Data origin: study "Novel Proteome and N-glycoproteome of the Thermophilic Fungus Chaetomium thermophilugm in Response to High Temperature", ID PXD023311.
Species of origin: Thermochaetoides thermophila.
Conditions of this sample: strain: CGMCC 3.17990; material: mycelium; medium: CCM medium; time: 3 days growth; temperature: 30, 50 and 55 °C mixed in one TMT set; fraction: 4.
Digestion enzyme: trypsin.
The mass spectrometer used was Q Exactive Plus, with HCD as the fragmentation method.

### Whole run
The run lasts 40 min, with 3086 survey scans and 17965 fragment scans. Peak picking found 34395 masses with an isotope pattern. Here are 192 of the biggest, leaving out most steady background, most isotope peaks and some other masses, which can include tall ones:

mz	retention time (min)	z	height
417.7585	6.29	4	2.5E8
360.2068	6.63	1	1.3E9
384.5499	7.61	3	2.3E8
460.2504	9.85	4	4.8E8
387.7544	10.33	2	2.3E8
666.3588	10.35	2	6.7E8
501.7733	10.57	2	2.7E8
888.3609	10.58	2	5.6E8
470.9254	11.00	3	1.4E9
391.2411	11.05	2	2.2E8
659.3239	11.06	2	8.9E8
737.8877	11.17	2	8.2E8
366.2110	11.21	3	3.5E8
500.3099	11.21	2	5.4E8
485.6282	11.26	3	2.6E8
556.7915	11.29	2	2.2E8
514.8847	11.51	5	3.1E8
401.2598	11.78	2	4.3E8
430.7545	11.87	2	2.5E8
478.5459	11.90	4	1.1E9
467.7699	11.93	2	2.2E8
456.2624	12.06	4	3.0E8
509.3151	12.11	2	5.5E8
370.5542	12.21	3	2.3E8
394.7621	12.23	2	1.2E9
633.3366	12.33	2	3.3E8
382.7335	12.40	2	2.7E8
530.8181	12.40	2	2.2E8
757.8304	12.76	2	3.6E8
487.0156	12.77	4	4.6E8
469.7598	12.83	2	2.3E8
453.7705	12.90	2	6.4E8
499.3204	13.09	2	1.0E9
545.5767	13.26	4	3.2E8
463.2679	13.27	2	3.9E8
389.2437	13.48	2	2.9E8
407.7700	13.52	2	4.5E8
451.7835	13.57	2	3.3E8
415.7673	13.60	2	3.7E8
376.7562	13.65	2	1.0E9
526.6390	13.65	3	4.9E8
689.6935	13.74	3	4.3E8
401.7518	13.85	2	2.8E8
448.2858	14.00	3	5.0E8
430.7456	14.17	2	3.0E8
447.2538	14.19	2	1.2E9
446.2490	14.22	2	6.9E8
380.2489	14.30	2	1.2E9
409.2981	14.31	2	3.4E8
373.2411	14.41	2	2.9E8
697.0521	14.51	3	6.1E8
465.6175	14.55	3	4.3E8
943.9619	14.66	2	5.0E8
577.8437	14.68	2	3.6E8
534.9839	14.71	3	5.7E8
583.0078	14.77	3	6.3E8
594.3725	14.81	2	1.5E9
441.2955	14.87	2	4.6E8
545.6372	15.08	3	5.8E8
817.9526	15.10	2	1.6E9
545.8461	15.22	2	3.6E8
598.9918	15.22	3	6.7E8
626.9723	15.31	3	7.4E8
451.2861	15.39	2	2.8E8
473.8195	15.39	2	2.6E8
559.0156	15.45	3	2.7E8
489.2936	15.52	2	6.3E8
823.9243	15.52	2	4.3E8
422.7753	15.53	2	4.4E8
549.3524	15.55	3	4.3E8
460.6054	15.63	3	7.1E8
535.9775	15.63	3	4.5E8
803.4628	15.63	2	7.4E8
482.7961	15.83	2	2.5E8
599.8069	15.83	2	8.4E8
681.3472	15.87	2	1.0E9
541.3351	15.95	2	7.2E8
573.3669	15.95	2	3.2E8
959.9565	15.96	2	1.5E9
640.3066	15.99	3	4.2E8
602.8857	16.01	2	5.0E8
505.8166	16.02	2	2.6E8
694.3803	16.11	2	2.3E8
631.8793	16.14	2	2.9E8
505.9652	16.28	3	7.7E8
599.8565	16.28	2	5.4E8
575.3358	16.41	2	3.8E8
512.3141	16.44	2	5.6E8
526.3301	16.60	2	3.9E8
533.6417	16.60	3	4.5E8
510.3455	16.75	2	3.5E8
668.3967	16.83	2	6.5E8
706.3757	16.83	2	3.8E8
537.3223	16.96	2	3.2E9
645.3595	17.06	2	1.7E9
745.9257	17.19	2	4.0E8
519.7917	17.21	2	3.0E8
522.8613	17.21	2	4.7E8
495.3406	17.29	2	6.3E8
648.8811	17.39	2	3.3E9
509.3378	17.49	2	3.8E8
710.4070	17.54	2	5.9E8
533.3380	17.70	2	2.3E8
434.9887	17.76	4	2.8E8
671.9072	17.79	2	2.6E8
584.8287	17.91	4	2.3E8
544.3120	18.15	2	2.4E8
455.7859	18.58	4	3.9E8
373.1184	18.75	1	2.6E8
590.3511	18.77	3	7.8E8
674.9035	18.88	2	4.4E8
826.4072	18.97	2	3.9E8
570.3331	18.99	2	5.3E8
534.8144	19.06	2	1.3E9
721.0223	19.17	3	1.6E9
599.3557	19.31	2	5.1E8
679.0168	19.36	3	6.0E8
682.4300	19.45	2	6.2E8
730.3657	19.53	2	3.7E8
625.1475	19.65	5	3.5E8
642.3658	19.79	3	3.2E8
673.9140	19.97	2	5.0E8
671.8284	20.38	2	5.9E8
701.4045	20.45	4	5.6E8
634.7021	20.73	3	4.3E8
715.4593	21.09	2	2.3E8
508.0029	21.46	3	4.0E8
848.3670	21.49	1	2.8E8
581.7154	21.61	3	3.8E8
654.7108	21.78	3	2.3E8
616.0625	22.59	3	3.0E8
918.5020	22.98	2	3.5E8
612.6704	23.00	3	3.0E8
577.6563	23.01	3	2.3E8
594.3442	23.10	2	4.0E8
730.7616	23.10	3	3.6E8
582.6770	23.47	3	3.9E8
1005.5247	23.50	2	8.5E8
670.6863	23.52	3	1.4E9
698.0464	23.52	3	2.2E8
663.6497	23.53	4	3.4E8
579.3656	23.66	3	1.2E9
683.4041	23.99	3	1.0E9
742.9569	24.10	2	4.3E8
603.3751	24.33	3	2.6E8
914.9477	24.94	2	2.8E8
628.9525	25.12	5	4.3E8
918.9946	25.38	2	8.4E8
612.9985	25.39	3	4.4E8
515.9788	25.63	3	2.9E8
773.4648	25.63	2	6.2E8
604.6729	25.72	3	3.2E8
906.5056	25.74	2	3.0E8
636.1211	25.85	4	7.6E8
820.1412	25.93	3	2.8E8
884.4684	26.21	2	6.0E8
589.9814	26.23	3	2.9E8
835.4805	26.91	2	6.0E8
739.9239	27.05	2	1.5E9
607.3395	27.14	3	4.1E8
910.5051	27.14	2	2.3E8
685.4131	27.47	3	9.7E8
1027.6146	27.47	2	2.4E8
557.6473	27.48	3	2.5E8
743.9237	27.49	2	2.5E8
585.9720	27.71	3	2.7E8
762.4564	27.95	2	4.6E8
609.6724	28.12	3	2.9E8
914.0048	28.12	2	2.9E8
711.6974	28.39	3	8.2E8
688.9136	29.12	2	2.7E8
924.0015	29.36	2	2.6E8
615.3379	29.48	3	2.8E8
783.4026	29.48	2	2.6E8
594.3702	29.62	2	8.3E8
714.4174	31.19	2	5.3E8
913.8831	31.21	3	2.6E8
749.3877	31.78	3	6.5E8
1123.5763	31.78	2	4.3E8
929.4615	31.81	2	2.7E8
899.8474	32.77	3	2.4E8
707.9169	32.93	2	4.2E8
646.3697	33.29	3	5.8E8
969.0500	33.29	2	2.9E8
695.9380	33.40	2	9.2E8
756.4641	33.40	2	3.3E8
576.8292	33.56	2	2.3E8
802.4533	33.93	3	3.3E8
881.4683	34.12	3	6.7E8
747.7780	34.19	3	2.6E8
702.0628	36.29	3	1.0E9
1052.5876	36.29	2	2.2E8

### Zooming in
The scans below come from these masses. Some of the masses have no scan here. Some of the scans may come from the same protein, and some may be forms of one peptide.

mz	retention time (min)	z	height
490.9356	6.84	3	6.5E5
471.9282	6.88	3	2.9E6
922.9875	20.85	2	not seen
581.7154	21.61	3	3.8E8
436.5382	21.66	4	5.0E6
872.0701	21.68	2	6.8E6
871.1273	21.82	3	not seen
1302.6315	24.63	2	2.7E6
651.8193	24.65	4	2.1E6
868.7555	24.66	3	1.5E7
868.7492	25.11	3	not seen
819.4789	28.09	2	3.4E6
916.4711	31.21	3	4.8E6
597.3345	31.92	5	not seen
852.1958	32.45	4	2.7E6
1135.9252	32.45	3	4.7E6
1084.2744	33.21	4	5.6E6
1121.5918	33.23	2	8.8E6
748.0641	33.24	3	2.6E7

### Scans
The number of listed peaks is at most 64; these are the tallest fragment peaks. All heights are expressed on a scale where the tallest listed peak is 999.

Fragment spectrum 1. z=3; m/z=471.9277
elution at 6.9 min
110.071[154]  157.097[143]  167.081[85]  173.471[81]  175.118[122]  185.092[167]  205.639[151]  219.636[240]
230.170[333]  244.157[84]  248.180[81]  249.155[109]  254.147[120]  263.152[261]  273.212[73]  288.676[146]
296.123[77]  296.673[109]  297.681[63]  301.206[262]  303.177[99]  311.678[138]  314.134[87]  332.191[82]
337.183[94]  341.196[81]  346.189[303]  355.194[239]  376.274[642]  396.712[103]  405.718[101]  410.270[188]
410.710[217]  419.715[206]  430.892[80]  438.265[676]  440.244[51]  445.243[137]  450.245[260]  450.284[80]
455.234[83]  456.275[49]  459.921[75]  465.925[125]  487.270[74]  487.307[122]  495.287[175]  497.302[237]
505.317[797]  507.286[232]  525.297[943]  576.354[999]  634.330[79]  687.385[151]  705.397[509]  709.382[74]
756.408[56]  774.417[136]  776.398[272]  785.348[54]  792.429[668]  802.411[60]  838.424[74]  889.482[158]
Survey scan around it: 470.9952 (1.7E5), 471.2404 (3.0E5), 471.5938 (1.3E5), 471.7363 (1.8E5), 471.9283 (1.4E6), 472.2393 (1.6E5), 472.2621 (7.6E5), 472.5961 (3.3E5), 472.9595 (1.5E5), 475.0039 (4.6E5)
Proposed peptide: [TMT6plex]-AHSPSEAEK[TMT6plex] (99%)
Protein: PH domain-containing protein (CTHT_0043960, G0S8Z2, Chaetomium thermophilum)
Fragment ions: 376.274 [y1], 505.317 [y2], 576.354 [y3], 705.397 [y4], 792.429 [y5], 889.482 [y6], 445.243 [y6++], 301.206 [b1], 438.265 [b2], 219.636 [b2++], 525.297 [b3], 263.152 [b3++], 311.678 [b4++], 709.382 [b5], 355.194 [b5++], 838.424 [b6], 419.715 [b6++], 455.234 [b7++], 487.307 [y2-H2O], 244.157 [y2-H2O++], 687.385 [y4-H2O], 774.417 [y5-H2O], 507.286 [b3-H2O], 254.147 [b3-H2O++], 346.189 [b5-H2O++], 410.710 [b6-H2O++], 273.212 [a1], 410.270 [a2], 497.302 [a3], 465.925 [precursor-H2O+++], 157.097 [SP-CO internal], 167.081 [SP-H2O internal], 185.092 [SP internal], 296.123 [PSE-H2O internal], 314.134 [PSE internal], 110.071 [immonium H], 230.170 [whole tag]

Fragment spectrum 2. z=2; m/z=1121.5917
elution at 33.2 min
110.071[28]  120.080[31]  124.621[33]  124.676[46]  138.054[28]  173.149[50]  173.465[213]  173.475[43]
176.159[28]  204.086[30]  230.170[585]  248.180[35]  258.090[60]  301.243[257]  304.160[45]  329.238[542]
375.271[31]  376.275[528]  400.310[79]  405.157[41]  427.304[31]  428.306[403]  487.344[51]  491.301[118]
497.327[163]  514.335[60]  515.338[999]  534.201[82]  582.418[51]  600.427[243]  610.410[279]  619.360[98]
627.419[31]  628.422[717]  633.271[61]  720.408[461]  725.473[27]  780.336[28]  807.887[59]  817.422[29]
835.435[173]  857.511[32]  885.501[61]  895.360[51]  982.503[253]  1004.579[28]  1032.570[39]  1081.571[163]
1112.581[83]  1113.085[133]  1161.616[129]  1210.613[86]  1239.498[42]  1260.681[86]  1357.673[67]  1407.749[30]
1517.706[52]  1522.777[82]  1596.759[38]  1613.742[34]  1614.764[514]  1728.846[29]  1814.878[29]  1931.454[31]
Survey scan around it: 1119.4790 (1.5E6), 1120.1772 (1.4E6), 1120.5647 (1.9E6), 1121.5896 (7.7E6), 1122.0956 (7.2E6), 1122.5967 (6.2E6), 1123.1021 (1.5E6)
Proposed peptide: [TMT6plex]-VVSLPC[Carbamidomethyl]FEVFDTQDK[TMT6plex] (99%)
Protein: Transketolase (CTHT_0066780, G0SGL7, Chaetomium thermophilum)
Fragment ions: 376.275 [y1], 491.301 [y2], 619.360 [y3], 720.408 [y4], 835.435 [y5], 982.503 [y6], 1081.571 [y7], 1210.613 [y8], 1357.673 [y9], 1517.706 [y10], 1614.764 [y11], 807.887 [y11++], 1814.878 [y13], 329.238 [b1], 428.306 [b2], 515.338 [b3], 628.422 [b4], 725.473 [b5], 885.501 [b6], 1032.570 [b7], 1161.616 [b8], 1260.681 [b9], 1407.749 [b10], 1522.777 [b11], 817.422 [y5-H2O], 1596.759 [y11-H2O], 497.327 [b3-H2O], 610.410 [b4-H2O], 301.243 [a1], 400.310 [a2], 487.344 [a3], 600.427 [a4], 857.511 [a6], 1004.579 [a7], 1112.581 [precursor-H2O++], 1113.085 [precursor-NH3++], 258.090 [PC[Carbamidomethyl] internal], 405.157 [PC[Carbamidomethyl]F internal], 534.201 [PC[Carbamidomethyl]FE internal], 633.271 [PC[Carbamidomethyl]FEV internal], 780.336 [PC[Carbamidomethyl]FEVF internal], 120.080 [immonium F], 230.170 [whole tag]

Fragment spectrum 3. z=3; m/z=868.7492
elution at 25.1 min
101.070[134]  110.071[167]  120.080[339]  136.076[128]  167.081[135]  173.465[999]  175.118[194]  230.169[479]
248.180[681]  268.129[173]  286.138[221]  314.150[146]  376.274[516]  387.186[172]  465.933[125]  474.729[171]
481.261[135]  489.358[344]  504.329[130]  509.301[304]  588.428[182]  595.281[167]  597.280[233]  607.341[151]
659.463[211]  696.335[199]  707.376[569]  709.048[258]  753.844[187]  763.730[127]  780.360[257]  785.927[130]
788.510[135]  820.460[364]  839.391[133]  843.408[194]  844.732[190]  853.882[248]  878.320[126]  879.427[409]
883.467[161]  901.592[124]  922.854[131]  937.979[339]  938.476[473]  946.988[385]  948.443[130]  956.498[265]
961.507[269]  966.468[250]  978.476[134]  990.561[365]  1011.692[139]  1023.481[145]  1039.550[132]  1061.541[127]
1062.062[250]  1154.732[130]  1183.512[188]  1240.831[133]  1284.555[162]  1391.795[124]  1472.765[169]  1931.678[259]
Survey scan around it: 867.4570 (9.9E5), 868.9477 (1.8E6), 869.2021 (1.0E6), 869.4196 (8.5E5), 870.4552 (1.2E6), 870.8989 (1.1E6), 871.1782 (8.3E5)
Proposed peptide: [TMT6plex]-YEEEVSGC[Carbamidomethyl]TAC[Carbamidomethyl]VGLITDDK[TMT6plex] (90%)
Protein: Protein phosphatase 2C homolog 2 (CTHT_0050940, G0SD91, Chaetomium thermophilum)
Fragment ions: 376.274 [y1], 707.376 [y4], 820.460 [y5], 990.561 [y7], 780.360 [b4], 879.427 [b5], 966.468 [b6], 1023.481 [b7], 1183.512 [b8], 1284.555 [b9], 948.443 [b6-H2O], 136.076 [immonium Y], 230.169 [whole tag]

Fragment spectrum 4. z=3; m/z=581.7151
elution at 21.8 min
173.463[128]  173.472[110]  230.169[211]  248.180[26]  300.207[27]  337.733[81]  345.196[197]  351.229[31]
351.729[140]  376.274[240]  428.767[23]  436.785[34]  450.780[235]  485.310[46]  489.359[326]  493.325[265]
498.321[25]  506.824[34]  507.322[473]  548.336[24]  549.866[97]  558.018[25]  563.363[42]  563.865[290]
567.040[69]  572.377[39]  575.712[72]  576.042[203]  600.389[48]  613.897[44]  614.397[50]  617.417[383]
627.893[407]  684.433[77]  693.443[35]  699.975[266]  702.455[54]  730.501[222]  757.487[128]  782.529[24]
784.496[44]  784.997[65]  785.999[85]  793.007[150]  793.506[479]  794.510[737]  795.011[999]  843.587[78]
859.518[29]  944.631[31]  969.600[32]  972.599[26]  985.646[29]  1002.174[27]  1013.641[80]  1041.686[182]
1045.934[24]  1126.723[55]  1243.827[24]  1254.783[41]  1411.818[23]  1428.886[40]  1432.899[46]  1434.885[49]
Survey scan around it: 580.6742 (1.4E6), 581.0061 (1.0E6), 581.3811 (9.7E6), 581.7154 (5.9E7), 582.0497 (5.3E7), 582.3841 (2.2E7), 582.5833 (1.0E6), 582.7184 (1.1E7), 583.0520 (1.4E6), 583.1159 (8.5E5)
Proposed peptide: [TMT6plex]-DK[TMT6plex]PTLIQLK[TMT6plex] (99%)
Protein: Transketolase (CTHT_0066780, G0SGL7, Chaetomium thermophilum)
Fragment ions: 376.274 [y1], 489.359 [y2], 617.417 [y3], 730.501 [y4], 843.587 [y5], 944.631 [y6], 1041.686 [y7], 699.975 [y8++], 345.196 [b1], 702.455 [b2], 351.729 [b2++], 450.780 [b4++], 1013.641 [b5], 507.322 [b5++], 1126.723 [b6], 563.865 [b6++], 1254.783 [b7], 627.893 [b7++], 684.433 [b8++], 600.389 [y3-NH3], 498.321 [b5-H2O++], 985.646 [a5], 575.712 [precursor-H2O+++], 576.042 [precursor-NH3+++], 230.169 [whole tag]

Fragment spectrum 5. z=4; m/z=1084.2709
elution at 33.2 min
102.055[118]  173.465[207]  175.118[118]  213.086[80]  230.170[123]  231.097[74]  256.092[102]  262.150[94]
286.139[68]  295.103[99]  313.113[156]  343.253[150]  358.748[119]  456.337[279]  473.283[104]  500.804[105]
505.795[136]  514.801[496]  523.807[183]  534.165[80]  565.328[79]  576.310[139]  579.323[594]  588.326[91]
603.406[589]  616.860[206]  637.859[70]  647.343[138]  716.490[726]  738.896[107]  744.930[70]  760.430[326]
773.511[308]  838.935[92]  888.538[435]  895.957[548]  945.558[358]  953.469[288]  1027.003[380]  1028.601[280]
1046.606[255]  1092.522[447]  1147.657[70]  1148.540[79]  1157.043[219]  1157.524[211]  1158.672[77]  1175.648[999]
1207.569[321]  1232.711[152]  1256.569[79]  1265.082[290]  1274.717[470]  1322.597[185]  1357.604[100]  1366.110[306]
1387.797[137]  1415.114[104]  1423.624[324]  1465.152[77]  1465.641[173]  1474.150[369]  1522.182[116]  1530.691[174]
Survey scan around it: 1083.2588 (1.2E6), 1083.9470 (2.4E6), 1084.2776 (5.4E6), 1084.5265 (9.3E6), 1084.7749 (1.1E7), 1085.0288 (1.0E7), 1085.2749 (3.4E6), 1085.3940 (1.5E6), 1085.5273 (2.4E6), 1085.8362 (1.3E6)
Proposed peptide: [TMT6plex]-IIFLGDGTEVLTDSDDTEMFDNAEEDK[TMT6plex]DLASQVSR (99%)
Protein: Protein phosphatase 2C homolog 2 (CTHT_0050940, G0SD91, Chaetomium thermophilum)
Fragment ions: 175.118 [y1], 262.150 [y2], 576.310 [y5], 647.343 [y6], 760.430 [y7], 1232.711 [y9], 616.860 [y9++], 738.896 [y11++], 838.935 [y13++], 895.957 [y14++], 953.469 [y15++], 1027.003 [y16++], 1092.522 [y17++], 1157.043 [y18++], 1207.569 [y19++], 1265.082 [y20++], 1322.597 [y21++], 1366.110 [y22++], 1423.624 [y23++], 1474.150 [y24++], 1530.691 [y25++], 343.253 [b1], 456.337 [b2], 603.406 [b3], 716.490 [b4], 773.511 [b5], 888.538 [b6], 945.558 [b7], 1046.606 [b8], 1175.648 [b9], 1274.717 [b10], 1387.797 [b11], 1148.540 [y18-NH3++], 1256.569 [y20-NH3++], 1357.604 [y22-NH3++], 1415.114 [y23-NH3++], 1465.152 [y24-H2O++], 1465.641 [y24-NH3++], 1522.182 [y25-NH3++], 1028.601 [b8-H2O], 1147.657 [a9], 213.086 [TE-H2O internal], 231.097 [TE internal], 286.139 [LGD internal], 102.055 [immonium E], 230.170 [whole tag]

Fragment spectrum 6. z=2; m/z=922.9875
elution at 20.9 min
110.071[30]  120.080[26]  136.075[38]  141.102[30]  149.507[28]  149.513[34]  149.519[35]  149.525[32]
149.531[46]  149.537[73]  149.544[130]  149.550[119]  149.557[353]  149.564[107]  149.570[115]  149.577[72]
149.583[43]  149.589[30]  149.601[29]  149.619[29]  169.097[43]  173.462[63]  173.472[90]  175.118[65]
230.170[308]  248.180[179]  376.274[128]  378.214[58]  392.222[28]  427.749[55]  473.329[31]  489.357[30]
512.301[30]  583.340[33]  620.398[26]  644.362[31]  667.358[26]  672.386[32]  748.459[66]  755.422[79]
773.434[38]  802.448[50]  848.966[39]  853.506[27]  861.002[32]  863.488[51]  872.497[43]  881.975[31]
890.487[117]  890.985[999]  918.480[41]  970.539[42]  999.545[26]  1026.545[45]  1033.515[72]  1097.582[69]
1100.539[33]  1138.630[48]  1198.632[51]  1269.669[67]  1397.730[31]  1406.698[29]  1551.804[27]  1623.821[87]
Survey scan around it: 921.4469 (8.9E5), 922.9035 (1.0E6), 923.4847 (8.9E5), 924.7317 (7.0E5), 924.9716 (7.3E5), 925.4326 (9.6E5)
Proposed peptide: [TMT6plex]-M[Oxidation]AQATAYDQMLK[TMT6plex] (90%)
Protein: Dienelactone hydrolase domain-containing protein (CTHT_0051420, G0SDD7, Chaetomium thermophilum)
Fragment ions: 376.274 [y1], 489.357 [y2], 620.398 [y3], 748.459 [y4], 863.488 [y5], 1026.545 [y6], 1097.582 [y7], 1198.632 [y8], 1269.669 [y9], 1397.730 [y10], 512.301 [b3-CH4SO], 583.340 [b4-CH4SO], 755.422 [b6-CH4SO], 918.480 [b7-CH4SO], 1033.515 [b8-CH4SO], 890.985 [precursor-CH4SO++], 136.075 [immonium Y], 230.170 [whole tag]

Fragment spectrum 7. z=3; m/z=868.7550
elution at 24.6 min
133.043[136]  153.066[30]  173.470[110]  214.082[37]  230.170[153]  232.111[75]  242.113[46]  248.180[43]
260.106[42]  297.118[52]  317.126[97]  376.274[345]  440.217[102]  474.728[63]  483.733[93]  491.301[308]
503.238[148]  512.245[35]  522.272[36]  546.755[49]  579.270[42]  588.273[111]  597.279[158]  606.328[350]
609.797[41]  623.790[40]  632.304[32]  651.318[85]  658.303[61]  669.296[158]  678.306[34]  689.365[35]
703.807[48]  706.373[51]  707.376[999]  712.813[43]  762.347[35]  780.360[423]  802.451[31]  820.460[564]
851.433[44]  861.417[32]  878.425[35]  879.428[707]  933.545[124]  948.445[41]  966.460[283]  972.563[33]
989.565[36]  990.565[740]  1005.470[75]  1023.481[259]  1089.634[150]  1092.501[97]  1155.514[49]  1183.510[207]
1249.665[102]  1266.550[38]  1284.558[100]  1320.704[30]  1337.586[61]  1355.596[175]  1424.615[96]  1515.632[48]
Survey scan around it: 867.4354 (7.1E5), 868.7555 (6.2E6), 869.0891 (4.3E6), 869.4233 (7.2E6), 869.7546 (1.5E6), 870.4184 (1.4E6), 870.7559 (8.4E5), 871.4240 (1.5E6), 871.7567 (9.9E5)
Same precursor as scan 3. Recurring here: that scan's b6, b7, b8, b9, y1, y4, y5 and y7.
Proposed peptide: [TMT6plex]-YEEEVSGC[Carbamidomethyl]TAC[Carbamidomethyl]VGLITDDK[TMT6plex] (99%)
Protein: Protein phosphatase 2C homolog 2 (CTHT_0050940, G0SD91, Chaetomium thermophilum)
Fragment ions: 376.274 [y1], 491.301 [y2], 606.328 [y3], 707.376 [y4], 820.460 [y5], 933.545 [y6], 990.565 [y7], 1089.634 [y8], 1249.665 [y9], 1320.704 [y10], 522.272 [b2], 651.318 [b3], 780.360 [b4], 879.428 [b5], 966.460 [b6], 1023.481 [b7], 1183.510 [b8], 1284.558 [b9], 1355.596 [b10], 1515.632 [b11], 689.365 [y4-H2O], 802.451 [y5-H2O], 972.563 [y7-H2O], 762.347 [b4-H2O], 861.417 [b5-H2O], 948.445 [b6-H2O], 1005.470 [b7-H2O], 1266.550 [b9-H2O], 1337.586 [b10-H2O], 851.433 [a5], 1155.514 [a8], 232.111 [C[Carbamidomethyl]V-CO internal], 260.106 [C[Carbamidomethyl]V internal], 317.126 [C[Carbamidomethyl]VG internal], 133.043 [immonium C(cam)], 230.170 [whole tag]

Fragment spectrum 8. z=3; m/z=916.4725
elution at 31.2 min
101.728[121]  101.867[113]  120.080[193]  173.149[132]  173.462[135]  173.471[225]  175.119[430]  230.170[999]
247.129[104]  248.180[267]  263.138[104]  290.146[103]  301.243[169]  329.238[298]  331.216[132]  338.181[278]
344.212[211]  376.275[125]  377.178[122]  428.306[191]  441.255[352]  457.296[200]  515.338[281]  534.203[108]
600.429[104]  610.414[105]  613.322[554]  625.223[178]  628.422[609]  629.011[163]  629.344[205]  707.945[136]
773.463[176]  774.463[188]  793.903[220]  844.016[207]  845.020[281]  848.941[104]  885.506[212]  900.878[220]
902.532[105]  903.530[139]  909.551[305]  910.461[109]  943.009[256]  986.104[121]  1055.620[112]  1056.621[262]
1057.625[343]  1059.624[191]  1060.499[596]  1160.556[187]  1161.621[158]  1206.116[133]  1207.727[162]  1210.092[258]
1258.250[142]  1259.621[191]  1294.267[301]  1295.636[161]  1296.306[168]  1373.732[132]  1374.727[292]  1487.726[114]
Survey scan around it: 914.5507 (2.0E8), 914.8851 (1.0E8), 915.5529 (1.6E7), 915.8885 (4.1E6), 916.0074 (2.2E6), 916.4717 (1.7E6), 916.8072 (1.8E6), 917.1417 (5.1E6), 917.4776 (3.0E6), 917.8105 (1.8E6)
Relative to scan 2, the neutral mass is about 505.23 Da heavier. Shared peaks include that scan's b1, b2, b3, b4, b6 and b8. Moved by the same mass, divided by the ion's charge: that scan's y6 to 1487.726 (y9 here), y11++ to 1060.499 (y14++ here).
Proposed peptide: [TMT6plex]-VVSLPC[Carbamidomethyl]FEVFDTQDK[TMT6plex]E[Carbamidomethyl]YR (75%) or [TMT6plex]-VVSLPC[Carbamidomethyl]FEVFDTQD[Carbamidomethyl]K[TMT6plex]EYR (15%)
The fragments leave the site open.
Protein: Transketolase (CTHT_0066780, G0SGL7, Chaetomium thermophilum)
Fragment ions under the best match: 175.119 [y1], 338.181 [y2], 441.255 [y4++], 613.322 [y7++], 1487.726 [y9], 793.903 [y10++], 1060.499 [y14++], 1160.556 [y16++], 1210.092 [y17++], 329.238 [b1], 428.306 [b2], 515.338 [b3], 628.422 [b4], 885.506 [b6], 1161.621 [b8], 610.414 [b4-H2O], 301.243 [a1], 600.429 [a4], 534.203 [PC[Carbamidomethyl]FE internal], 120.080 [immonium F], 230.170 [whole tag]

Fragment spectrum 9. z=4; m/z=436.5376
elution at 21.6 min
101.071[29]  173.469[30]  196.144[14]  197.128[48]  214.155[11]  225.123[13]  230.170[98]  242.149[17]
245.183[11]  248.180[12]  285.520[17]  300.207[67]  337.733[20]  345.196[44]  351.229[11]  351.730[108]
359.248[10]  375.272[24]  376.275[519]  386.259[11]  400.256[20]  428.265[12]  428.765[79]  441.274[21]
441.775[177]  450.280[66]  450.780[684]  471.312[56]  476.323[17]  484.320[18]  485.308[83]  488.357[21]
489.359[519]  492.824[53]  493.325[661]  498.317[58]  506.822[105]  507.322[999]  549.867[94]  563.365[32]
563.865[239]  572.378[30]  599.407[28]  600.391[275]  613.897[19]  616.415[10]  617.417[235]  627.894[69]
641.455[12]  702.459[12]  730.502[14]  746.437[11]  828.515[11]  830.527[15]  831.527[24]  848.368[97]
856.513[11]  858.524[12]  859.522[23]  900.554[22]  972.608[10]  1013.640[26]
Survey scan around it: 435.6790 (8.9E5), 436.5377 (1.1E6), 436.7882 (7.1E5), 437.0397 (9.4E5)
The same neutral mass as scan 4, at another charge and at about the same time. Shared peaks include that scan's b5, b5++, b6++, b7++, y1, y2, y3 and y4.
Proposed peptide: [TMT6plex]-DK[TMT6plex]PTLIQLK[TMT6plex] (99%)
Protein: Transketolase (CTHT_0066780, G0SGL7, Chaetomium thermophilum)
Fragment ions: 376.275 [y1], 489.359 [y2], 245.183 [y2++], 617.417 [y3], 730.502 [y4], 345.196 [b1], 702.459 [b2], 351.730 [b2++], 400.256 [b3++], 900.554 [b4], 450.780 [b4++], 1013.640 [b5], 507.322 [b5++], 563.865 [b6++], 627.894 [b7++], 359.248 [y1-NH3], 599.407 [y3-H2O], 600.391 [y3-NH3], 441.775 [b4-H2O++], 498.317 [b5-H2O++], 214.155 [IQ-CO internal], 242.149 [IQ internal], 101.071 [immonium Q], 230.170 [whole tag]

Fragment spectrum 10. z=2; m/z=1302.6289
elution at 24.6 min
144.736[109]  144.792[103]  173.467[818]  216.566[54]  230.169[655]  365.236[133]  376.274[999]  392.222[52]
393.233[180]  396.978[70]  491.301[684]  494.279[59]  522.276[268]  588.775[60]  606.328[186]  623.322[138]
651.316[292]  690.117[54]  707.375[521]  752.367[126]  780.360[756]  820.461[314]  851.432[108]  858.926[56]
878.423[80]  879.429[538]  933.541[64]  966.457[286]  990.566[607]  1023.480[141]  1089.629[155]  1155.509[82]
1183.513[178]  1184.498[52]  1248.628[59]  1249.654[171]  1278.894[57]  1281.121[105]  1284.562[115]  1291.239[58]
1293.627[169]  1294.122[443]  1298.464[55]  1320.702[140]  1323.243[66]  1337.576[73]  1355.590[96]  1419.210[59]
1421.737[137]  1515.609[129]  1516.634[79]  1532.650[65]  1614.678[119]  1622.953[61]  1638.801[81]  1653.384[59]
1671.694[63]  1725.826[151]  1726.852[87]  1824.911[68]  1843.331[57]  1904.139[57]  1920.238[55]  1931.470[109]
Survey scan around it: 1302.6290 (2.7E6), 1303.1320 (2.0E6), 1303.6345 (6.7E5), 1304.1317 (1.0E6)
Same neutral mass as scan 7, at another charge and at about the same time. The peaks in common include that scan's y3, y4, y5, y6, y7, y8, y9 and y10.
Proposed peptide: [TMT6plex]-YEEEVSGC[Carbamidomethyl]TAC[Carbamidomethyl]VGLITDDK[TMT6plex] (99%)
Protein: Protein phosphatase 2C homolog 2 (CTHT_0050940, G0SD91, Chaetomium thermophilum)
Fragment ions: 376.274 [y1], 491.301 [y2], 606.328 [y3], 707.375 [y4], 820.461 [y5], 933.541 [y6], 990.566 [y7], 1089.629 [y8], 1249.654 [y9], 1320.702 [y10], 1421.737 [y11], 1638.801 [y13], 1725.826 [y14], 1824.911 [y15], 393.233 [b1], 522.276 [b2], 651.316 [b3], 780.360 [b4], 879.429 [b5], 966.457 [b6], 1023.480 [b7], 1183.513 [b8], 1284.562 [b9], 1355.590 [b10], 1515.609 [b11], 1614.678 [b12], 1671.694 [b13], 1337.576 [b10-H2O], 365.236 [a1], 494.279 [a2], 623.322 [a3], 752.367 [a4], 851.432 [a5], 1155.509 [a8], 1293.627 [precursor-H2O++], 1294.122 [precursor-NH3++], 230.169 [whole tag]

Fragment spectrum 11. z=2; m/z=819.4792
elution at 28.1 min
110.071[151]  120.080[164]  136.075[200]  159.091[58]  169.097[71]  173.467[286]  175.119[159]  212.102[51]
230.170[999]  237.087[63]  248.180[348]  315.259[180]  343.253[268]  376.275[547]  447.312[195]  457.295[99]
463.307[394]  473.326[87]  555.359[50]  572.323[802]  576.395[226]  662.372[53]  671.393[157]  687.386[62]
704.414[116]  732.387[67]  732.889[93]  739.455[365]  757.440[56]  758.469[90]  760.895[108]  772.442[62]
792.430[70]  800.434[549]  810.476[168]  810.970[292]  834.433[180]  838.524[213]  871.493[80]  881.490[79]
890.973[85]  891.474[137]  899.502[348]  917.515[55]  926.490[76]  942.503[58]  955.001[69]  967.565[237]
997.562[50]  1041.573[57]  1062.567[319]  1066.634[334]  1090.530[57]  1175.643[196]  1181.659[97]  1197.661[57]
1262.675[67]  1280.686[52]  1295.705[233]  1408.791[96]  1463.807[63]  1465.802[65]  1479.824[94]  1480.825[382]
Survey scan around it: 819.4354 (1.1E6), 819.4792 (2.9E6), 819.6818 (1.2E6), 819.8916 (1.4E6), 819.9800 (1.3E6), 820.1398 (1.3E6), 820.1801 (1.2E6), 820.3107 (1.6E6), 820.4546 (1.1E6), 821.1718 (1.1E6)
Proposed peptide: [TMT6plex]-LNDVEVYISK[TMT6plex] (99%)
Protein: Dienelactone hydrolase domain-containing protein (CTHT_0051420, G0SDD7, Chaetomium thermophilum)
Fragment ions: 376.275 [y1], 463.307 [y2], 576.395 [y3], 739.455 [y4], 838.524 [y5], 967.565 [y6], 1066.634 [y7], 1181.659 [y8], 1295.705 [y9], 343.253 [b1], 457.295 [b2], 572.323 [b3], 671.393 [b4], 800.434 [b5], 899.502 [b6], 1062.567 [b7], 1175.643 [b8], 1262.675 [b9], 881.490 [b6-H2O], 315.259 [a1], 772.442 [a5], 810.476 [precursor-H2O++], 810.970 [precursor-NH3++], 136.075 [immonium Y], 230.170 [whole tag]

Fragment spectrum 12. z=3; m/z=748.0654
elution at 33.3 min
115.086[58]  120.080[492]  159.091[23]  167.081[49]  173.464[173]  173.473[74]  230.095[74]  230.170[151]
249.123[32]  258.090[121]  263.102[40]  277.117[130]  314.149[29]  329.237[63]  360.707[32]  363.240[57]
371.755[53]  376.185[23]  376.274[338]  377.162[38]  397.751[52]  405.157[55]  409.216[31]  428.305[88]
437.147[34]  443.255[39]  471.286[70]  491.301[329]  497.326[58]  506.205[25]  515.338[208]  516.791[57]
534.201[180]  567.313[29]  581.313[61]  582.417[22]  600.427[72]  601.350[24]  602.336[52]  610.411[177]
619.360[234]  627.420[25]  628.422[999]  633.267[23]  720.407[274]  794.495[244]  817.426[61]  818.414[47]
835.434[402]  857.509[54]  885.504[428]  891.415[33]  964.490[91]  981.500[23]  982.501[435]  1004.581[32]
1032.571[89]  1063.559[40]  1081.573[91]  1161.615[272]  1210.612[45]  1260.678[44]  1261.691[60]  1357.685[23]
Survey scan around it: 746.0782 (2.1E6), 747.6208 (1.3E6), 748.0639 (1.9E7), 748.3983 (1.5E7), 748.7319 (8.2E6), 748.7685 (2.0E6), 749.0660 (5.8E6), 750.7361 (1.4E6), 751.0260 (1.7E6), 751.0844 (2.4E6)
Same neutral mass as scan 2, at another charge and at about the same time. Shared peaks include scan 2's y2, y3, y4, y5, y6, y7, y8 and y9.
Proposed peptide: [TMT6plex]-VVSLPC[Carbamidomethyl]FEVFDTQDK[TMT6plex] (99%)
Protein: Transketolase (CTHT_0066780, G0SGL7, Chaetomium thermophilum)
Fragment ions: 376.274 [y1], 491.301 [y2], 619.360 [y3], 720.407 [y4], 360.707 [y4++], 835.434 [y5], 982.501 [y6], 1081.573 [y7], 1210.612 [y8], 1357.685 [y9], 329.237 [b1], 428.305 [b2], 515.338 [b3], 628.422 [b4], 885.504 [b6], 1032.571 [b7], 1161.615 [b8], 1260.678 [b9], 601.350 [y3-H2O], 602.336 [y3-NH3], 817.426 [y5-H2O], 818.414 [y5-NH3], 409.216 [y5-H2O++], 964.490 [y6-H2O], 1063.559 [y7-H2O], 497.326 [b3-H2O], 610.411 [b4-H2O], 600.427 [a4], 857.509 [a6], 1004.581 [a7], 230.095 [PC[Carbamidomethyl]-CO internal], 249.123 [FE-CO internal], 258.090 [PC[Carbamidomethyl] internal], 263.102 [FD internal], 277.117 [FE internal], 376.185 [FEV internal], 405.157 [PC[Carbamidomethyl]F internal], 437.147 [C[Carbamidomethyl]FE internal], 534.201 [PC[Carbamidomethyl]FE internal], 633.267 [PC[Carbamidomethyl]FEV internal], 120.080 [immonium F], 230.170 [whole tag], 1261.691 [b9 isotope]

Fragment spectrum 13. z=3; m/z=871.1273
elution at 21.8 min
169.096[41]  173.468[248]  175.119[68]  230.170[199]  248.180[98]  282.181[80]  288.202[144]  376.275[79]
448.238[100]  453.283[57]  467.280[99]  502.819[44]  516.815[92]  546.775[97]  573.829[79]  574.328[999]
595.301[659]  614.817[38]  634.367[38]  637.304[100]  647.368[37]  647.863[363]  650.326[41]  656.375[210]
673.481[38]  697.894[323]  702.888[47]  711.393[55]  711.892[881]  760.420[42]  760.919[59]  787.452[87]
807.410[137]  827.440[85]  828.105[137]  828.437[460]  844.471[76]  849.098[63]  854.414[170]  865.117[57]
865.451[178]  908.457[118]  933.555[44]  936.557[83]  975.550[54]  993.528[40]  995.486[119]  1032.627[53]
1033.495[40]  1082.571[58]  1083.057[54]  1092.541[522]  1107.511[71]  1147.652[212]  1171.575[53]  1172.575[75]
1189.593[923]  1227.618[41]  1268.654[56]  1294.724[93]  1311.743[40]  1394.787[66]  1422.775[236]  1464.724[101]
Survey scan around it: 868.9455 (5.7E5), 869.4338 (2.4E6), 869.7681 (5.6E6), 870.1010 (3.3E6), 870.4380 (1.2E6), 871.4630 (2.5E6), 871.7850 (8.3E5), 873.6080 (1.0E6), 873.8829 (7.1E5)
Proposed peptide: [TMT6plex]-W[Dioxidation]K[TMT6plex]GAVDFQPPSTGLGNYAGR (90%)
Protein: Transketolase (CTHT_0066780, G0SGL7, Chaetomium thermophilum)
Fragment ions: 175.119 [y1], 637.304 [y6], 807.410 [y8], 908.457 [y9], 995.486 [y10], 1092.541 [y11], 546.775 [y11++], 1189.593 [y12], 595.301 [y12++], 1464.724 [y14], 1082.571 [y19++], 448.238 [b1], 933.555 [b4], 467.280 [b4++], 1032.627 [b5], 516.815 [b5++], 1147.652 [b6], 574.328 [b6++], 1294.724 [b7], 647.863 [b7++], 1422.775 [b8], 711.892 [b8++], 760.420 [b9++], 1171.575 [y12-H2O], 1172.575 [y12-NH3], 650.326 [y13-H2O++], 702.888 [b8-H2O++], 1394.787 [a8], 865.117 [precursor-H2O+++], 865.451 [precursor-NH3+++], 230.170 [whole tag], 760.919 [b9++ isotope]

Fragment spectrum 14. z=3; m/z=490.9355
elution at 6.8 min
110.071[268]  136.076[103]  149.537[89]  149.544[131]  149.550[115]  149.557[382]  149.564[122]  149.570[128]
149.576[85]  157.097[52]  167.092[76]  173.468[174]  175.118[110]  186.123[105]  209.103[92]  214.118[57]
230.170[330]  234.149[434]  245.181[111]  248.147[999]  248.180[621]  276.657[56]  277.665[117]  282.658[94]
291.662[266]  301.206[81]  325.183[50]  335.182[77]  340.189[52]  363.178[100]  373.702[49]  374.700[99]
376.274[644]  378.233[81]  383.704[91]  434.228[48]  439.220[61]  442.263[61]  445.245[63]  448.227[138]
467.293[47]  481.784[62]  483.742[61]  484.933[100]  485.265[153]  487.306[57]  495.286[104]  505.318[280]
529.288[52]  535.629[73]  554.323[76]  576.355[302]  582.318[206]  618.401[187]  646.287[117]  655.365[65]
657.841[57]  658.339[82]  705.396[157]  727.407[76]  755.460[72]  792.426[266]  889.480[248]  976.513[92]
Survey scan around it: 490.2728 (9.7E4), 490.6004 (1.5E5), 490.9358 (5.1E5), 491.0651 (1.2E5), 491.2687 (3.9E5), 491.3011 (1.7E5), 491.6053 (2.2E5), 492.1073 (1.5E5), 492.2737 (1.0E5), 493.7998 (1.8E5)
Relative to scan 1, this peptide measures about 57.02 Da heavier. Shared peaks include scan 1's b1, y1, y2, y3, y4, y5, y6 and y6++. Shifted by that mass, divided by the ion's charge: that scan's b2 to 495.286, b2++ to 248.147, b3 to 582.318, b3++ to 291.662, b4++ to 340.189.
Proposed peptide: [TMT6plex]-AH[Carbamidomethyl]SPSEAEK[TMT6plex] (90%)
Protein: PH domain-containing protein (CTHT_0043960, G0S8Z2, Chaetomium thermophilum)
Fragment ions: 376.274 [y1], 505.318 [y2], 576.355 [y3], 705.396 [y4], 792.426 [y5], 889.480 [y6], 445.245 [y6++], 976.513 [y7], 301.206 [b1], 495.286 [b2], 248.147 [b2++], 582.318 [b3], 291.662 [b3++], 340.189 [b4++], 383.704 [b5++], 448.227 [b6++], 483.742 [b7++], 487.306 [y2-H2O], 282.658 [b3-H2O++], 374.700 [b5-H2O++], 439.220 [b6-H2O++], 467.293 [a2], 554.323 [a3], 484.933 [precursor-H2O+++], 110.071 [immonium H], 230.170 [whole tag], 485.265 [precursor-H2O+++ isotope]

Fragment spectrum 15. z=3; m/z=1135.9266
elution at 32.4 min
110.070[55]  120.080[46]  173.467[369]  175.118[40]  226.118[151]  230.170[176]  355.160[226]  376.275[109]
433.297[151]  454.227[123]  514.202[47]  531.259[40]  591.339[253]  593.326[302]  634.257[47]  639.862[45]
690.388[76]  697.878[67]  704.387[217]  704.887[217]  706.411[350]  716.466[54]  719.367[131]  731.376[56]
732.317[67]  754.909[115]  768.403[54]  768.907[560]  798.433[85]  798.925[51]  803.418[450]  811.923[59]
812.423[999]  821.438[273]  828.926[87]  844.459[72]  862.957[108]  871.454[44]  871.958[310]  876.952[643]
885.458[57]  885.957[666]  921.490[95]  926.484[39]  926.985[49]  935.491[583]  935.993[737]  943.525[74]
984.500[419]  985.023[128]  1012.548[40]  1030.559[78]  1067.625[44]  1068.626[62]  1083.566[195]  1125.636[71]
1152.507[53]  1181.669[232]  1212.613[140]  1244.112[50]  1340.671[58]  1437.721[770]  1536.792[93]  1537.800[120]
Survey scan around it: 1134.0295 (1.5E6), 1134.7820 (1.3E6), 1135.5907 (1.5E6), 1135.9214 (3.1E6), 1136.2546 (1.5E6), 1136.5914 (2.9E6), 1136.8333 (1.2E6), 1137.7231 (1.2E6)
Proposed peptide: [TMT6plex]-EK[TMT6plex]FGFNPEESFVVPQEVYDLC[Carbamidomethyl]GK[TMT6plex] (99%)
Protein: Transketolase (CTHT_0066780, G0SGL7, Chaetomium thermophilum)
Fragment ions: 376.275 [y1], 433.297 [y2], 593.326 [y3], 706.411 [y4], 821.438 [y5], 984.500 [y6], 1083.566 [y7], 1212.613 [y8], 1340.671 [y9], 1437.721 [y10], 719.367 [y10++], 716.466 [b2], 1067.625 [b5], 1181.669 [b6], 591.339 [b6++], 639.862 [b7++], 704.387 [b8++], 768.907 [b9++], 812.423 [b10++], 885.957 [b11++], 935.491 [b12++], 985.023 [b13++], 876.952 [b11-H2O++], 926.484 [b12-H2O++], 926.985 [b12-NH3++], 226.118 [PQ internal], 355.160 [PQE internal], 454.227 [VPQE internal], 732.317 [PQEVYD internal], 120.080 [immonium F], 230.170 [whole tag], 704.887 [b8++ isotope], 935.993 [b12++ isotope]

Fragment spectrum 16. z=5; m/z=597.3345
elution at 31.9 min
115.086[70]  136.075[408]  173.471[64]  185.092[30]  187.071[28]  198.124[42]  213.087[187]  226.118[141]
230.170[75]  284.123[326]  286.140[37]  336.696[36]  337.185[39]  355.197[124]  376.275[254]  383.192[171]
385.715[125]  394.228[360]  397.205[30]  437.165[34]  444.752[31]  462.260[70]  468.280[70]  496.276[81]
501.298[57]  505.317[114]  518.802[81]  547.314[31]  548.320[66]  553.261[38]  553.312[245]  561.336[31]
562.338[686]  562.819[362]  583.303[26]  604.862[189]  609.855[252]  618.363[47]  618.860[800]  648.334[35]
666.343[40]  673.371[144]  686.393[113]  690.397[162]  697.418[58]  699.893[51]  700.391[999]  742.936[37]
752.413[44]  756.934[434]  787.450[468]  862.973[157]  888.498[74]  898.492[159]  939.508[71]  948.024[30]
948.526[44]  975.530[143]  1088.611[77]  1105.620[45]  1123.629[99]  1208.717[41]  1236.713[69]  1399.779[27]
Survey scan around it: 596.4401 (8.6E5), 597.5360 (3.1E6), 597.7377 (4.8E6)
Proposed peptide: [TMT6plex]-RDPVPELSIYLPDAVLSTPQGEK[TMT6plex] (99%)
Protein: PH domain-containing protein (CTHT_0043960, G0S8Z2, Chaetomium thermophilum)
Fragment ions: 376.275 [y1], 505.317 [y2], 562.338 [y3], 690.397 [y4], 787.450 [y5], 394.228 [y5++], 888.498 [y6], 444.752 [y6++], 975.530 [y7], 1088.611 [y8], 501.298 [b2], 697.418 [b4], 462.260 [b6++], 518.802 [b7++], 1123.629 [b8], 1236.713 [b9], 618.860 [b9++], 1399.779 [b10], 700.391 [b10++], 756.934 [b11++], 862.973 [b13++], 898.492 [b14++], 948.024 [b15++], 673.371 [y4-NH3], 336.696 [y4-H2O++], 385.715 [y5-NH3++], 1105.620 [b8-H2O], 553.312 [b8-H2O++], 609.855 [b9-H2O++], 939.508 [b15-NH3++], 1208.717 [a9], 185.092 [DP-CO internal], 187.071 [DA internal], 198.124 [PQ-CO internal], 213.087 [DP internal], 226.118 [PQ internal], 284.123 [PDA internal], 286.140 [DAV internal], 383.192 [PDAV internal], 397.205 [LPDA internal], 496.276 [PDAVL internal], 136.075 [immonium Y], 230.170 [whole tag], 948.526 [b15++ isotope]

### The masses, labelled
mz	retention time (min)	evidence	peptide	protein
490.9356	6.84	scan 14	[TMT6plex]-AH[Carbamidomethyl]SPSEAEK[TMT6plex]	PH domain-containing protein (G0S8Z2)
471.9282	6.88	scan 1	[TMT6plex]-AHSPSEAEK[TMT6plex]	PH domain-containing protein (G0S8Z2)
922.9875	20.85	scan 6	[TMT6plex]-M[Oxidation]AQATAYDQMLK[TMT6plex]	Dienelactone hydrolase domain-containing protein (G0SDD7)
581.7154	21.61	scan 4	[TMT6plex]-DK[TMT6plex]PTLIQLK[TMT6plex]	Transketolase (G0SGL7)
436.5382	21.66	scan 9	[TMT6plex]-DK[TMT6plex]PTLIQLK[TMT6plex]	Transketolase (G0SGL7)
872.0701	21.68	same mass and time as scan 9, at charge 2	[TMT6plex]-DK[TMT6plex]PTLIQLK[TMT6plex]	Transketolase (G0SGL7)
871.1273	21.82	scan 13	[TMT6plex]-W[Dioxidation]K[TMT6plex]GAVDFQPPSTGLGNYAGR	Transketolase (G0SGL7)
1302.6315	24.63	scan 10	[TMT6plex]-YEEEVSGC[Carbamidomethyl]TAC[Carbamidomethyl]VGLITDDK[TMT6plex]	Protein phosphatase 2C homolog 2 (G0SD91)
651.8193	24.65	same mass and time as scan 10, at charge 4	[TMT6plex]-YEEEVSGC[Carbamidomethyl]TAC[Carbamidomethyl]VGLITDDK[TMT6plex]	Protein phosphatase 2C homolog 2 (G0SD91)
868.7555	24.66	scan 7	[TMT6plex]-YEEEVSGC[Carbamidomethyl]TAC[Carbamidomethyl]VGLITDDK[TMT6plex]	Protein phosphatase 2C homolog 2 (G0SD91)
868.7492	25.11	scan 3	[TMT6plex]-YEEEVSGC[Carbamidomethyl]TAC[Carbamidomethyl]VGLITDDK[TMT6plex]	Protein phosphatase 2C homolog 2 (G0SD91)
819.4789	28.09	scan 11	[TMT6plex]-LNDVEVYISK[TMT6plex]	Dienelactone hydrolase domain-containing protein (G0SDD7)
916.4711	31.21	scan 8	[TMT6plex]-VVSLPC[Carbamidomethyl]FEVFDTQDK[TMT6plex]E[Carbamidomethyl]YR (site uncertain)	Transketolase (G0SGL7)
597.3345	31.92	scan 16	[TMT6plex]-RDPVPELSIYLPDAVLSTPQGEK[TMT6plex]	PH domain-containing protein (G0S8Z2)
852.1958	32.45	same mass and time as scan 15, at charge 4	[TMT6plex]-EK[TMT6plex]FGFNPEESFVVPQEVYDLC[Carbamidomethyl]GK[TMT6plex]	Transketolase (G0SGL7)
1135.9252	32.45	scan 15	[TMT6plex]-EK[TMT6plex]FGFNPEESFVVPQEVYDLC[Carbamidomethyl]GK[TMT6plex]	Transketolase (G0SGL7)
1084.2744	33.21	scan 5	[TMT6plex]-IIFLGDGTEVLTDSDDTEMFDNAEEDK[TMT6plex]DLASQVSR	Protein phosphatase 2C homolog 2 (G0SD91)
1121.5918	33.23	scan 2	[TMT6plex]-VVSLPC[Carbamidomethyl]FEVFDTQDK[TMT6plex]	Transketolase (G0SGL7)
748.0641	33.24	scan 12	[TMT6plex]-VVSLPC[Carbamidomethyl]FEVFDTQDK[TMT6plex]	Transketolase (G0SGL7)

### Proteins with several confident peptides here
- Scans 1, 14 and 16: 2 peptides of PH domain-containing protein (CTHT_0043960, G0S8Z2, Chaetomium thermophilum). These scans cover residues 407-429 and 455-463 of its 550 residues.
- Scans 2, 4, 8, 9, 12, 13 and 15: 5 peptides of Transketolase (CTHT_0066780, G0SGL7, Chaetomium thermophilum). These scans cover residues 240-248, 278-300, 391-410 and 585-602 of its 686 residues.
- Scans 3, 5, 7 and 10: 2 peptides of Protein phosphatase 2C homolog 2 (CTHT_0050940, G0SD91, Chaetomium thermophilum). These scans cover residues 119-137 and 361-395 of its 437 residues.
- Scans 6 and 11: 2 peptides of Dienelactone hydrolase domain-containing protein (CTHT_0051420, G0SDD7, Chaetomium thermophilum). These scans cover residues 60-69 and 323-334 of its 339 residues.